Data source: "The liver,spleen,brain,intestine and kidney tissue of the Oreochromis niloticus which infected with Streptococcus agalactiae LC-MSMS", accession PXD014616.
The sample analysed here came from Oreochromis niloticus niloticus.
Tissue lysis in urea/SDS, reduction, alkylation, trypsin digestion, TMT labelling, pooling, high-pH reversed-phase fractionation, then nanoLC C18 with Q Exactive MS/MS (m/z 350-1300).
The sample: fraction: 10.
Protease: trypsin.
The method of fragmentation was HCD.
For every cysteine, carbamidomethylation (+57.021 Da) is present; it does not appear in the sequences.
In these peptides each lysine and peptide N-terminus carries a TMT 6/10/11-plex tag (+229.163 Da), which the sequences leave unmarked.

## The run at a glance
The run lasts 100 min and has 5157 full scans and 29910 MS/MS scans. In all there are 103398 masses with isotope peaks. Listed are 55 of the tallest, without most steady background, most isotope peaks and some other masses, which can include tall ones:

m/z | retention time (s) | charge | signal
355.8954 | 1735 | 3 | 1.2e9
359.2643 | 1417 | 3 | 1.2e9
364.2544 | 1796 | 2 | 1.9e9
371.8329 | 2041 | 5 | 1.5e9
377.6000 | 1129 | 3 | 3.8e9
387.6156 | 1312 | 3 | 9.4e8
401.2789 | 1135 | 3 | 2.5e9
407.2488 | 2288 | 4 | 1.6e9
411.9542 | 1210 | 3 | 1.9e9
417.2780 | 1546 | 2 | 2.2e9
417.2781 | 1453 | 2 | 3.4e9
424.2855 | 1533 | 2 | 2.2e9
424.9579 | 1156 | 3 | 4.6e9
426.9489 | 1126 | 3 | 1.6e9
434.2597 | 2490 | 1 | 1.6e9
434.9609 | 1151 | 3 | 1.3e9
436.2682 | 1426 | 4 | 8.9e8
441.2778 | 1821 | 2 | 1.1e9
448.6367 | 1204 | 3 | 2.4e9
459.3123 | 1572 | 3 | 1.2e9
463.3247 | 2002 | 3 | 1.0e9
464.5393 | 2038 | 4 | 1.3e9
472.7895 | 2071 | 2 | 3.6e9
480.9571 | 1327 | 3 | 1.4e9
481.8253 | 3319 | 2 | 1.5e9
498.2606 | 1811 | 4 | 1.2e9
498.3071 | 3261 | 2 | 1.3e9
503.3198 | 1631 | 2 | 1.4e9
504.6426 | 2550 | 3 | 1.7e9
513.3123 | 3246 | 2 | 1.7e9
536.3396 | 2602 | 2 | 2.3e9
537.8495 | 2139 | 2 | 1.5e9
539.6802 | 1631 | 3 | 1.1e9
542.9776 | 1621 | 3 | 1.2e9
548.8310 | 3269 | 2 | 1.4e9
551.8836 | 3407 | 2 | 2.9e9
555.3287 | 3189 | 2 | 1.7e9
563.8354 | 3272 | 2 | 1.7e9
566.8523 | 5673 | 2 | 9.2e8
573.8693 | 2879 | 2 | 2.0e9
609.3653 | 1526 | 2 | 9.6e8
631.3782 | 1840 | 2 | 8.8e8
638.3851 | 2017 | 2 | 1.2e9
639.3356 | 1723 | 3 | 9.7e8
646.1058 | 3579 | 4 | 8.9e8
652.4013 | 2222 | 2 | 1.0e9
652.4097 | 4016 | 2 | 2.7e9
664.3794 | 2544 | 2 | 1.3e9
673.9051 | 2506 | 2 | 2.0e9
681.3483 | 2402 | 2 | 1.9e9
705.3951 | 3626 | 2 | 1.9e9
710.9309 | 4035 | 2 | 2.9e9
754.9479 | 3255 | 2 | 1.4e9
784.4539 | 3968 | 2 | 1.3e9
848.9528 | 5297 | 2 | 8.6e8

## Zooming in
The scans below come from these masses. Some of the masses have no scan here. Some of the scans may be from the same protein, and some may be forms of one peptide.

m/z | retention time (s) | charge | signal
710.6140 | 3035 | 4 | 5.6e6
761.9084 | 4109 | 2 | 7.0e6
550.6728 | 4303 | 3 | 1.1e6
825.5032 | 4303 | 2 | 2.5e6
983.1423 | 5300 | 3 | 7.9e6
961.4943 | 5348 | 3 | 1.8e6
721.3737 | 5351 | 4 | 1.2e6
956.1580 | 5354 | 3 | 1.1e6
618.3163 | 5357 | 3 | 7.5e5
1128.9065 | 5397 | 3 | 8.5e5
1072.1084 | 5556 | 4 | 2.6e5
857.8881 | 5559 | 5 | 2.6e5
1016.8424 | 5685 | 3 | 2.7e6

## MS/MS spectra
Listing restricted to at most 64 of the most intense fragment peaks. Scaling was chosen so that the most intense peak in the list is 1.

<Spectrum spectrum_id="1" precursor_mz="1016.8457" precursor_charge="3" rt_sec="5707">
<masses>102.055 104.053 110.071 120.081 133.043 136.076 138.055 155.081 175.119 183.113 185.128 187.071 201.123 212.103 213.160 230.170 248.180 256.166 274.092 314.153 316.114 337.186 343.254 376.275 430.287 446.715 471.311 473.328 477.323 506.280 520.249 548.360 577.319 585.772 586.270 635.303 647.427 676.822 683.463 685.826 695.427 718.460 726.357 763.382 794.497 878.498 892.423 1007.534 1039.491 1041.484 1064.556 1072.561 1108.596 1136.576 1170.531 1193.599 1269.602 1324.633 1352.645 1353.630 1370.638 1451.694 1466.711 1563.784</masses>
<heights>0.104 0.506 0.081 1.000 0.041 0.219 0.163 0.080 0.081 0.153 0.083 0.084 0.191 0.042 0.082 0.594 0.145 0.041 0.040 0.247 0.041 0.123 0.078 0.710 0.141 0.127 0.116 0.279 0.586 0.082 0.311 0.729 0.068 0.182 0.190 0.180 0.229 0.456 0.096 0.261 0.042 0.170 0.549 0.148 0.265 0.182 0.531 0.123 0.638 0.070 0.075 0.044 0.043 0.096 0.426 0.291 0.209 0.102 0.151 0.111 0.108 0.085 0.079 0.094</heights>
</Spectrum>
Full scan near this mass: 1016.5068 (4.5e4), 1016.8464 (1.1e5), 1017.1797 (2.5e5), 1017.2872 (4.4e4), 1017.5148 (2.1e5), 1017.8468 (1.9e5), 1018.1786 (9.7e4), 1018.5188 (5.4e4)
Call: FEAGEEFMVTVIAAMGEECAVATK
Certainty: 0.99
Other possibilities: none
Identified fragments: 102.055 imm. E; 104.053 imm. M; 120.081 imm. F; 133.043 imm. C(cam); 183.113 VT-H2O internal; 185.128 IA internal; 187.071 GE internal; 201.123 VT internal; 213.160 VI internal; 230.170 intact tag; 256.166 IAA internal; 316.114 GEE internal; 376.275 y1; 477.323 y2; 506.280 b2; 548.360 y3; 577.319 b3; 647.427 y4; 718.460 y5; 763.382 b5; 878.498 y6; 892.423 b6; 1007.534 y7; 1039.491 b7; 1136.576 y8; 1170.531 b8; 1193.599 y9; 1269.602 b9; 1324.633 y10; 1352.645 b10-H2O; 1370.638 b10; 1451.694 b11-H2O; 1466.711 y12

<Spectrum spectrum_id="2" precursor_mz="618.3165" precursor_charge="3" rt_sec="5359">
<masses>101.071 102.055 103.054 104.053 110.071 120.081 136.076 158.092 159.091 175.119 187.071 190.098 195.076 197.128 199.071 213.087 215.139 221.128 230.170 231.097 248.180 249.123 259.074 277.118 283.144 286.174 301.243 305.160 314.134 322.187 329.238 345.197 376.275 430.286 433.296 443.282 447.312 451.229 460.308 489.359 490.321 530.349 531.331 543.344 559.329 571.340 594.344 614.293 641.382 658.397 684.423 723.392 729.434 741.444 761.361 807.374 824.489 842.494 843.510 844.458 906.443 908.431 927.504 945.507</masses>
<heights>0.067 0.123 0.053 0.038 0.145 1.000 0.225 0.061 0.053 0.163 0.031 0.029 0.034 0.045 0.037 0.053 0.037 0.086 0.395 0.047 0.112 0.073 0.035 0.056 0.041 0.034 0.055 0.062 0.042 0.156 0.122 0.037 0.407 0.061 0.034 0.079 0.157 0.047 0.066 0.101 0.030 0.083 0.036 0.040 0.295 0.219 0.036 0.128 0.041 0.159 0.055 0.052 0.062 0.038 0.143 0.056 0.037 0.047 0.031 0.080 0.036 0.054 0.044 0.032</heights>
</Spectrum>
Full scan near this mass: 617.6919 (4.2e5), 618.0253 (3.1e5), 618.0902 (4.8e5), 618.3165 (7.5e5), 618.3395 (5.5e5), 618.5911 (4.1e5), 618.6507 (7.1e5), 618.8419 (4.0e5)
Call: VTEVADTFFYEFR
Certainty: 0.99
Other possibilities: none
Identified fragments: 102.055 imm. E; 120.081 imm. F; 136.076 imm. Y; 158.092 y1-NH3; 175.119 y1; 187.071 AD internal; 213.087 TE-H2O internal; 221.128 TF-CO internal; 230.170 intact tag; 231.097 TE internal; 249.123 TF internal; 277.118 EF internal; 301.243 a1; 305.160 y2-NH3; 322.187 y2; 329.238 b1; 430.286 b2; 451.229 y3; 531.331 a3; 559.329 b3; 614.293 y4; 658.397 b4; 729.434 b5; 761.361 y5; 844.458 b6; 908.431 y6; 927.504 b7-H2O; 945.507 b7

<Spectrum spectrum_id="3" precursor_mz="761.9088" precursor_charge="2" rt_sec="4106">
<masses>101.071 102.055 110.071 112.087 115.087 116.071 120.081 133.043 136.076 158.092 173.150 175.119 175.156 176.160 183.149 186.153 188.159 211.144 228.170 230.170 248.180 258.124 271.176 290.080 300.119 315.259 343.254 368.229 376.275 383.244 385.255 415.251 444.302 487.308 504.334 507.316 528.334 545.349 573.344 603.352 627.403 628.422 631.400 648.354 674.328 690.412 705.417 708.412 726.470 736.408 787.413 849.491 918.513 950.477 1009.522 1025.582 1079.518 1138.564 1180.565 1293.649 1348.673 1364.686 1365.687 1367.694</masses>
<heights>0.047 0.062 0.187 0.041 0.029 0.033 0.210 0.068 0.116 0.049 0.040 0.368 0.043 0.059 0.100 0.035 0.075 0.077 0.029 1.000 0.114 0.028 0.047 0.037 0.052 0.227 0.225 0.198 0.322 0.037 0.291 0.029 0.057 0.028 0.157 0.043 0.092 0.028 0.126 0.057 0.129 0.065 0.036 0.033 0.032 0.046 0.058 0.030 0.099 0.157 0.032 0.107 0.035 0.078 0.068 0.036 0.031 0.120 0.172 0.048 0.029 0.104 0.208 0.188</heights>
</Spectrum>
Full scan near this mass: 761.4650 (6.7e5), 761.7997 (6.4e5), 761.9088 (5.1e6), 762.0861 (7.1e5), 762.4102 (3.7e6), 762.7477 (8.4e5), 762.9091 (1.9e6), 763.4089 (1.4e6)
Call: ITEYLCEPLR
Certainty: 0.99
Other possibilities: none
Identified fragments: 102.055 imm. E; 112.087 imm. R-NH3; 133.043 imm. C(cam); 136.076 imm. Y; 158.092 y1-NH3; 175.119 y1; 230.170 intact tag; 271.176 y2-NH3; 315.259 a1; 343.254 b1; 368.229 y3-NH3; 385.255 y3; 444.302 b2; 545.349 a3; 573.344 b3; 674.328 y5; 708.412 a4; 736.408 b4; 787.413 y6; 849.491 b5; 950.477 y7; 1009.522 b6; 1079.518 y8; 1138.564 b7; 1180.565 y9

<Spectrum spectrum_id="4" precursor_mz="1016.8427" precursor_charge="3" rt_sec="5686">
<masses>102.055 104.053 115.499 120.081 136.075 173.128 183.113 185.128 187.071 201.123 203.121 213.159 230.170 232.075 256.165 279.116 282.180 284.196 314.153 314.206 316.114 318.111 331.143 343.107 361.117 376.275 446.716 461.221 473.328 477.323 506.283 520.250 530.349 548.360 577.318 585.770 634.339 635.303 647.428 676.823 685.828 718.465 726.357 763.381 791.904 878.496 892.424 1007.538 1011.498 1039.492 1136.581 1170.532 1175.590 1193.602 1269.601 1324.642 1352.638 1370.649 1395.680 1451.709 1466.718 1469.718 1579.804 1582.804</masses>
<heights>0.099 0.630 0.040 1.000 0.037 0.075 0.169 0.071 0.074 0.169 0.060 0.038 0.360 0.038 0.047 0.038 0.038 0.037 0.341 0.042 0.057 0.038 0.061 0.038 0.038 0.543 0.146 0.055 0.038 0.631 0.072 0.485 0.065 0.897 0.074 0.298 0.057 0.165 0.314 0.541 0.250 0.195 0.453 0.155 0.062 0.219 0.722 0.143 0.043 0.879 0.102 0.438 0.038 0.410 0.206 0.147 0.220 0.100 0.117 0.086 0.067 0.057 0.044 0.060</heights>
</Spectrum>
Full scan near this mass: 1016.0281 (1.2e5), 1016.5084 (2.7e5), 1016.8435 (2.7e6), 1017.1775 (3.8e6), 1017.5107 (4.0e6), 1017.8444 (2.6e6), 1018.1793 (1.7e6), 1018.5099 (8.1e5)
The same precursor as scan 1 and at about the same time. The peaks in common include that scan's y4, y5, y6, y7, y8, y9, y10 and y12.
Call: FEAGEEFMVTVIAAMGEECAVATK
Certainty: 0.99
Other possibilities: none
Identified fragments: 102.055 imm. E; 104.053 imm. M; 120.081 imm. F; 173.128 VT-CO internal; 183.113 VT-H2O internal; 185.128 IA internal; 187.071 GE internal; 201.123 VT internal; 213.159 VI internal; 230.170 intact tag; 232.075 CA internal; 256.165 IAA internal; 279.116 FM internal; 284.196 VIA internal; 314.206 TVI internal; 316.114 GEE internal; 318.111 MGE internal; 331.143 CAV internal; 343.107 ECA-H2O internal; 361.117 ECA internal; 376.275 y1; 477.323 y2; 506.283 b2; 530.349 y3-H2O; 548.360 y3; 577.318 b3; 634.339 b4; 647.428 y4; 718.465 y5; 763.381 b5; 878.496 y6; 892.424 b6; 1007.538 y7; 1011.498 a7; 1039.492 b7; 1136.581 y8; 1170.532 b8; 1175.590 y9-H2O; 1193.602 y9; 1269.601 b9; 1324.642 y10; 1352.638 b10-H2O; 1370.649 b10; 1395.680 y11; 1451.709 b11-H2O; 1466.718 y12; 1469.718 b11; 1579.804 y13; 1582.804 b12

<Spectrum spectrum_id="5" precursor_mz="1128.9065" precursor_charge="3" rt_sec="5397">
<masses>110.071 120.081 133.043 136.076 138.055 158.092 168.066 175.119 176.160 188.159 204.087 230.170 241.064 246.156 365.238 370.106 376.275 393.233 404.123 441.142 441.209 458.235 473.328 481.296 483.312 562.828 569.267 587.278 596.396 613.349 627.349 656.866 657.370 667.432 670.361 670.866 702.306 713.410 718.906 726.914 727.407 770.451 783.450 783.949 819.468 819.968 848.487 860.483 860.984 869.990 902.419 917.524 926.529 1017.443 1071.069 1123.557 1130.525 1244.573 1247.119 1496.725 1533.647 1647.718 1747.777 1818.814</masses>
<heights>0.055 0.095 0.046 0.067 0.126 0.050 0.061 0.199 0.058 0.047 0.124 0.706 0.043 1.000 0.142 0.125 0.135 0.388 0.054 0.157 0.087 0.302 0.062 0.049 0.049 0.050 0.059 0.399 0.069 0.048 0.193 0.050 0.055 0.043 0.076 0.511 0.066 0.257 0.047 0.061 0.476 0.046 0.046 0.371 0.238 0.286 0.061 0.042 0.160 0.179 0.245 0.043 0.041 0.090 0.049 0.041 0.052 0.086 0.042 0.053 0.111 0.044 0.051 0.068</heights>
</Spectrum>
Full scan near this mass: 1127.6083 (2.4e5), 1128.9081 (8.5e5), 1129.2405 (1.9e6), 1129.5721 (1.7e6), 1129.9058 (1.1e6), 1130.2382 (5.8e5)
Call: YPNKYESIIATLCENLDSLDEPDAR
Certainty: 0.99
Other possibilities: none
Identified fragments: 133.043 imm. C(cam); 136.076 imm. Y; 158.092 y1-NH3; 175.119 y1; 230.170 intact tag; 246.156 y2; 365.238 a1; 393.233 b1; 404.123 CEN internal; 441.209 y4-NH3; 458.235 y4; 481.296 b4 2+; 562.828 b5 2+; 569.267 y5-H2O; 587.278 y5; 627.349 b6 2+; 670.866 b7 2+; 702.306 y6; 727.407 b8 2+; 783.949 b9 2+; 819.468 b10 2+; 819.968 b10 2+ iso1; 860.984 b11-H2O 2+; 869.990 b11 2+; 902.419 y8; 917.524 b12-H2O 2+; 926.529 b12 2+; 1017.443 y9; 1071.069 b14 2+; 1130.525 y10; 1244.573 y11; 1533.647 y13; 1747.777 y15; 1818.814 y16

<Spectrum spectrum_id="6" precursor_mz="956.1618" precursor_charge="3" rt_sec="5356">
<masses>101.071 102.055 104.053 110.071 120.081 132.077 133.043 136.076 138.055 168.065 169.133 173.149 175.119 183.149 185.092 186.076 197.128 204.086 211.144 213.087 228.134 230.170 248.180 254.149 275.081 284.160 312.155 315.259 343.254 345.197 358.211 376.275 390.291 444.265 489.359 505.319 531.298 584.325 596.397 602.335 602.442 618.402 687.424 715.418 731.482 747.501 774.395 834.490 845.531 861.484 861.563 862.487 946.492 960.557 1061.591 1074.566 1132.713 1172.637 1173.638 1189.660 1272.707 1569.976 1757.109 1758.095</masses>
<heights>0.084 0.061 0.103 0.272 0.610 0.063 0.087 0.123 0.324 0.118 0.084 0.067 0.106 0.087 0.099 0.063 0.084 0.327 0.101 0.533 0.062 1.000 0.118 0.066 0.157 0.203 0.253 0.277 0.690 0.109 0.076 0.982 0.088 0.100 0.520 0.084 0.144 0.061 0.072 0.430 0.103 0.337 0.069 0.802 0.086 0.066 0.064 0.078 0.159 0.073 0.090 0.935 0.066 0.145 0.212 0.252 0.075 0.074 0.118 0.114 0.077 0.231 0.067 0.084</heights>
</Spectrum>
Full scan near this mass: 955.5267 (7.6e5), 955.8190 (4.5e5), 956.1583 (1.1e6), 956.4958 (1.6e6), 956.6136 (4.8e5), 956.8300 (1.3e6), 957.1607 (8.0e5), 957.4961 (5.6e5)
Call: DVSALFPDVVNCMQTDNLELK
Certainty: 0.99
Other possibilities: none
Identified fragments: 101.071 imm. Q; 102.055 imm. E; 104.053 imm. M; 120.081 imm. F; 133.043 imm. C(cam); 185.092 PD-CO internal; 213.087 PD internal; 228.134 NL internal; 230.170 intact tag; 275.081 NC internal; 312.155 PDV internal; 345.197 b1; 358.211 LFP internal; 376.275 y1; 444.265 b2; 489.359 y2; 531.298 b3; 584.325 b4-H2O; 602.335 b4; 618.402 y3; 687.424 a5; 715.418 b5; 731.482 y4; 834.490 a6; 845.531 y5; 862.487 b6; 960.557 y6; 1074.566 b8; 1172.637 y8-NH3; 1173.638 b9; 1189.660 y8; 1272.707 b10

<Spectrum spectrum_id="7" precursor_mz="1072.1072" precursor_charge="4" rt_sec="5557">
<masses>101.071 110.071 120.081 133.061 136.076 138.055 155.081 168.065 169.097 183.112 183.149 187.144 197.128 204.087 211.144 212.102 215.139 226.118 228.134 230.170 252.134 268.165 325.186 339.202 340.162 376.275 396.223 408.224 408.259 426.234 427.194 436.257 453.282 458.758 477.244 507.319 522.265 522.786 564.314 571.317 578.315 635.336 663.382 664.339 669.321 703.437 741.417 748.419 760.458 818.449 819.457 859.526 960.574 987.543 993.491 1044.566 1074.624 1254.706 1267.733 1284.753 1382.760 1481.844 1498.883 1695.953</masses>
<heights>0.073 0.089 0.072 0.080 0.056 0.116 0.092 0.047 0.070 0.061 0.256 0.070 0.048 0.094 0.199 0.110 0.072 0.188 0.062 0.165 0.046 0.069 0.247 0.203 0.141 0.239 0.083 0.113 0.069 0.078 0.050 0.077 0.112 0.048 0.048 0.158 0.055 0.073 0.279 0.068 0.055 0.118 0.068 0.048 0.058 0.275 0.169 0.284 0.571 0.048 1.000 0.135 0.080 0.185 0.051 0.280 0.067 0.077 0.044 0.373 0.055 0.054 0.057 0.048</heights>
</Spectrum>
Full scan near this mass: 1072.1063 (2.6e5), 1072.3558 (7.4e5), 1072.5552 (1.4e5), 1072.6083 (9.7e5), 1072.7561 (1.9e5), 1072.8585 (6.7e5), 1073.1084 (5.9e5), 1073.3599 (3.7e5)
Call: NSFGLAPAGPLQVLTPLNPNQSIEVTLPLNTVGPVMK
Certainty: 0.99
Other possibilities: none
Identified fragments: 101.071 imm. Q; 120.081 imm. F; 155.081 GP internal; 169.097 AP internal; 183.149 PL-CO internal; 187.144 LT-CO internal; 197.128 PV internal; 211.144 PL internal; 212.102 NP internal; 215.139 LT internal; 226.118 PAG internal; 228.134 QV internal; 230.170 intact tag; 268.165 GPL internal; 325.186 PLN internal; 339.202 PLQ internal; 340.162 PNQ internal; 376.275 y1; 396.223 GPLQ internal; 426.234 TPLN internal; 427.194 PNQS internal; 436.257 PAGPL internal; 507.319 y2; 564.314 PAGPLQ internal; 578.315 b3; 635.336 b4; 664.339 PLNPNQ internal; 669.321 PNQSIE internal; 703.437 y4; 748.419 b5; 760.458 y5; 819.457 b6; 859.526 y6; 960.574 y7; 987.543 b8; 1044.566 b9; 1074.624 y8; 1254.706 b11; 1267.733 y10-NH3; 1284.753 y10; 1382.760 b12; 1481.844 b13; 1498.883 y12; 1695.953 b15

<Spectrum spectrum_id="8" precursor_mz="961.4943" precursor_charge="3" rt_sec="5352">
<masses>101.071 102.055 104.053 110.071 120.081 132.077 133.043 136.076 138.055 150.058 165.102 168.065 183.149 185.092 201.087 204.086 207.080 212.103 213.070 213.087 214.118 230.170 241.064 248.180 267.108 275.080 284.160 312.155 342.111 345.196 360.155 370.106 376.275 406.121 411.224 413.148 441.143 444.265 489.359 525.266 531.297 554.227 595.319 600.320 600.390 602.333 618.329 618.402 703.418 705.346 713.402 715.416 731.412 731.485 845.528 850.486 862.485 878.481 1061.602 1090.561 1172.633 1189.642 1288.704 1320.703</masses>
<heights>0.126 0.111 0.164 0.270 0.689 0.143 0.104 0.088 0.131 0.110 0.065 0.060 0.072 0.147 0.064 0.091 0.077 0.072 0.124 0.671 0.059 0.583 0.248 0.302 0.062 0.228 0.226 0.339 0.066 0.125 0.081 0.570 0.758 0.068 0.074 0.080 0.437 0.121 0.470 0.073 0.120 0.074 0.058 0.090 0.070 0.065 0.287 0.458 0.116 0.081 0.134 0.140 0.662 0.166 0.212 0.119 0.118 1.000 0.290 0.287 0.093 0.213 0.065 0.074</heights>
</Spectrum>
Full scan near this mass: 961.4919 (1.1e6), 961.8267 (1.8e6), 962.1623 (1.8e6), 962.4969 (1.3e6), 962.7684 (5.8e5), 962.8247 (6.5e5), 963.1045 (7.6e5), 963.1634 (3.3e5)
Call: DVSSLFPDVVNCMQTDNLELK
Certainty: 0.99
Other possibilities: none
Identified fragments: 101.071 imm. Q; 102.055 imm. E; 104.053 imm. M; 120.081 imm. F; 133.043 imm. C(cam); 185.092 PD-CO internal; 213.087 PD internal; 214.118 VN internal; 230.170 intact tag; 275.080 NC internal; 312.155 PDV internal; 345.196 b1; 360.155 FPD internal; 376.275 y1; 406.121 NCM internal; 411.224 PDVV internal; 444.265 b2; 489.359 y2; 525.266 PDVVN internal; 531.297 b3; 600.320 b4-H2O; 600.390 y3-H2O; 618.329 b4; 618.402 y3; 703.418 a5; 713.402 b5-H2O; 731.412 b5; 731.485 y4; 845.528 y5; 850.486 a6; 878.481 b6; 1061.602 y7; 1090.561 b8; 1172.633 y8-NH3; 1288.704 b10; 1320.703 y9

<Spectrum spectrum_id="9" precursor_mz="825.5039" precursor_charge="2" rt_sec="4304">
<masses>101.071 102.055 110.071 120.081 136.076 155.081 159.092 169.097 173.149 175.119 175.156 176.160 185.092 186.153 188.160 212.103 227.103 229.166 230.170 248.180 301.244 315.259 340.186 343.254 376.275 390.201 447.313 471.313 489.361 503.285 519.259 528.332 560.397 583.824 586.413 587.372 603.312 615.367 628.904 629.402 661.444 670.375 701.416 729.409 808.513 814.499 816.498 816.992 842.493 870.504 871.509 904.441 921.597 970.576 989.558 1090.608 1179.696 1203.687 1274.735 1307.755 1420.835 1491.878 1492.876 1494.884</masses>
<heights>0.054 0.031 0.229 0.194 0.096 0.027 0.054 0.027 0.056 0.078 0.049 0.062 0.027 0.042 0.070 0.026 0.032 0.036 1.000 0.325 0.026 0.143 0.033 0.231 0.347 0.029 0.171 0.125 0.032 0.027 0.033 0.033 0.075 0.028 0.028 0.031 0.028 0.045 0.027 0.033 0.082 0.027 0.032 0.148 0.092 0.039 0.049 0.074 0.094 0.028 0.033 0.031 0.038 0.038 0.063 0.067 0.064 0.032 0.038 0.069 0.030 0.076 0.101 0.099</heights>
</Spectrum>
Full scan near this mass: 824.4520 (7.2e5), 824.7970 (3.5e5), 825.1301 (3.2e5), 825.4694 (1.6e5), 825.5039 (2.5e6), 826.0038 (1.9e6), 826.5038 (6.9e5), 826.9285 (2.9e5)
Call: LQGSNIFTIAK
Certainty: 0.99
Other possibilities: none
Identified fragments: 101.071 imm. Q; 120.081 imm. F; 230.170 intact tag; 315.259 a1; 343.254 b1; 376.275 y1; 447.313 y2; 471.313 b2; 528.332 b3; 560.397 y3; 587.372 a4; 615.367 b4; 661.444 y4; 701.416 a5; 729.409 b5; 808.513 y5; 814.499 a6; 816.498 prec-H2O 2+; 816.992 prec-NH3 2+; 842.493 b6; 921.597 y6; 989.558 b7; 1090.608 b8; 1179.696 y9; 1203.687 b9; 1274.735 b10; 1307.755 y10

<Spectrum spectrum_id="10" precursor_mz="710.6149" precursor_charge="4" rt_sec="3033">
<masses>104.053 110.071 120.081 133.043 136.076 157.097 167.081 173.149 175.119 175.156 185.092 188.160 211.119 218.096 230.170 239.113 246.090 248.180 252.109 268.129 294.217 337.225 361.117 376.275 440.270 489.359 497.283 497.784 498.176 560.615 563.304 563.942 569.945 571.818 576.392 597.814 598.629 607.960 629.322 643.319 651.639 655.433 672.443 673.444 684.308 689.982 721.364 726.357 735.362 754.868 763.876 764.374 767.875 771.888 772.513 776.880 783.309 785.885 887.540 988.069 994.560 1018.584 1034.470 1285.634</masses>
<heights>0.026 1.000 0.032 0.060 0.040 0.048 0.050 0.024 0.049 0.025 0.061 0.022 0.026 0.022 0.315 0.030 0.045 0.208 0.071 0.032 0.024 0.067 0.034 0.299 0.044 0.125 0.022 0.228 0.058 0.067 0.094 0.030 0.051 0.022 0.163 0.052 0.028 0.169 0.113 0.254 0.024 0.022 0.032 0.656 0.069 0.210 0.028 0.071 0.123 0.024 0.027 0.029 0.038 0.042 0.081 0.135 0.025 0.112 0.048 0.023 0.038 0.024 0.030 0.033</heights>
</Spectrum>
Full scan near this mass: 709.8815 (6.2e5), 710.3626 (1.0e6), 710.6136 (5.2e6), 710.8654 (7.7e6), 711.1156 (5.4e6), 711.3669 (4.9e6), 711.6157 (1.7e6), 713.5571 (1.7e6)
Call: KYEDMCPSTHNMDVPSIK
Certainty: 0.99
Other possibilities: none
Identified fragments: 104.053 imm. M; 110.071 imm. H; 133.043 imm. C(cam); 136.076 imm. Y; 157.097 PS-CO internal; 167.081 PS-H2O internal; 185.092 PS internal; 211.119 TH-CO internal; 218.096 NM-CO internal; 230.170 intact tag; 239.113 TH internal; 246.090 NM internal; 252.109 HN internal; 294.217 b1 2+; 337.225 y4 2+; 361.117 NMD internal; 376.275 y1; 440.270 b3 2+; 489.359 y2; 497.784 b4 2+; 498.176 HNMD internal; 563.304 b5 2+; 569.945 b10 3+; 576.392 y3; 607.960 b11 3+; 643.319 b6 2+; 651.639 b12 3+; 655.433 y4-H2O; 673.444 y4; 689.982 b13 3+; 726.357 b8-H2O 2+; 735.362 b8 2+; 772.513 y5; 776.880 b9-H2O 2+; 785.885 b9 2+; 887.540 y6; 994.560 b4; 1018.584 y7; 1034.470 b13 2+; 1285.634 b6

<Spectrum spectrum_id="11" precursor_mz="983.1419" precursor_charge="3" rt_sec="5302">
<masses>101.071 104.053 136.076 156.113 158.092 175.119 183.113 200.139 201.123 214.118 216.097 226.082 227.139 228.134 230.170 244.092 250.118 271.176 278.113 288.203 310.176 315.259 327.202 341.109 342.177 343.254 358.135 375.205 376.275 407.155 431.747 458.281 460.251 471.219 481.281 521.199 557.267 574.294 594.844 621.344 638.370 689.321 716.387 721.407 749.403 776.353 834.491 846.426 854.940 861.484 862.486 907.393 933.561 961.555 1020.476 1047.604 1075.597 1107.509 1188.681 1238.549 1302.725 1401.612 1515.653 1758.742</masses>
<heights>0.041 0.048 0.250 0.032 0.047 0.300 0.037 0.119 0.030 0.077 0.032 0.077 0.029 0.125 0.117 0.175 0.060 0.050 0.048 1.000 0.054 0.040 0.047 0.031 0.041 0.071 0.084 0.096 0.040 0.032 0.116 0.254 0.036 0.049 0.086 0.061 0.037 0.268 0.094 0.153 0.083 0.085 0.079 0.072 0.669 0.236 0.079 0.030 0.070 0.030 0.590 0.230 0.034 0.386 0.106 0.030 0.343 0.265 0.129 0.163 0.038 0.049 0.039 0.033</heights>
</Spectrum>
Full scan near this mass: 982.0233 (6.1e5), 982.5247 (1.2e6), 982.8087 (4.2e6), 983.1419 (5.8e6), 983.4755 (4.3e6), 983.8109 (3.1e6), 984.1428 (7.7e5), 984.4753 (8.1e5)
Call: IDYQLVNINENYMSLMSDNGDIR via the M+1 peak
Certainty: 0.99
Other possibilities: none
Identified fragments: 101.071 imm. Q; 104.053 imm. M; 136.076 imm. Y; 158.092 y1-NH3; 175.119 y1; 183.113 SL-H2O internal; 200.139 NI-CO internal; 201.123 SL internal; 214.118 VN internal; 216.097 NE-CO internal; 226.082 NE-H2O internal; 228.134 NI internal; 230.170 intact tag; 244.092 NE internal; 250.118 NY-CO internal; 271.176 y2-NH3; 278.113 NY internal; 288.203 y2; 315.259 a1; 327.202 LVN internal; 342.177 NIN internal; 343.254 b1; 358.135 NEN internal; 407.155 DYQ internal; 458.281 b2; 460.251 y4; 471.219 NINE internal; 521.199 NENY internal; 557.267 y5-NH3; 574.294 y5; 621.344 b3; 689.321 y6; 721.407 a4; 749.403 b4; 776.353 y7; 834.491 a5; 862.486 b5; 907.393 y8; 933.561 a6; 961.555 b6; 1020.476 y9; 1047.604 a7; 1075.597 b7; 1107.509 y10; 1188.681 b8; 1238.549 y11; 1302.725 b9; 1401.612 y12; 1515.653 y13; 1758.742 y15

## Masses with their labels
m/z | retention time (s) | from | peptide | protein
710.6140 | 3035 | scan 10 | KYEDMCPSTHNMDVPSIK | eif5a
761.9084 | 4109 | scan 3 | ITEYLCEPLR | AP2B1
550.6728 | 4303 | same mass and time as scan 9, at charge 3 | LQGSNIFTIAK | a variant or close relative of AP2B1
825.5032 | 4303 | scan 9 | LQGSNIFTIAK | a variant or close relative of AP2B1
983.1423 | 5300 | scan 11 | IDYQLVNINENYMSLMSDNGDIR via the M+1 peak | eif5a
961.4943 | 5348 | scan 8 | DVSSLFPDVVNCMQTDNLELK | AP2B1
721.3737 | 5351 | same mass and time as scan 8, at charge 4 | DVSSLFPDVVNCMQTDNLELK | AP2B1
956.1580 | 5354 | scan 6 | DVSALFPDVVNCMQTDNLELK | a variant or close relative of AP2B1
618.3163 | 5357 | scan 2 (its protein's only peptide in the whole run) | VTEVADTFFYEFR | THEMIS2 (rests on one peptide)
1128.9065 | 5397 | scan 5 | YPNKYESIIATLCENLDSLDEPDAR | AP2B1
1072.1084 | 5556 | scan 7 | NSFGLAPAGPLQVLTPLNPNQSIEVTLPLNTVGPVMK | a variant or close relative of AP2B1
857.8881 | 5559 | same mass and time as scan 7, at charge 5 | NSFGLAPAGPLQVLTPLNPNQSIEVTLPLNTVGPVMK | a variant or close relative of AP2B1
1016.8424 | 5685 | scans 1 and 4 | FEAGEEFMVTVIAAMGEECAVATK | eif5a

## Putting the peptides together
- Scans 1, 4, 10 and 11: 3 peptides of Eukaryotic translation initiation factor 5A (eif5a, A0A669ELL5). These scans cover residues 69-86, 88-110 and 128-151 of its 156 residues.
- Scans 3, 5, 6, 7, 8 and 9: 6 peptides of AP complex subunit beta (AP2B1, I3KLC9) or of its close relatives.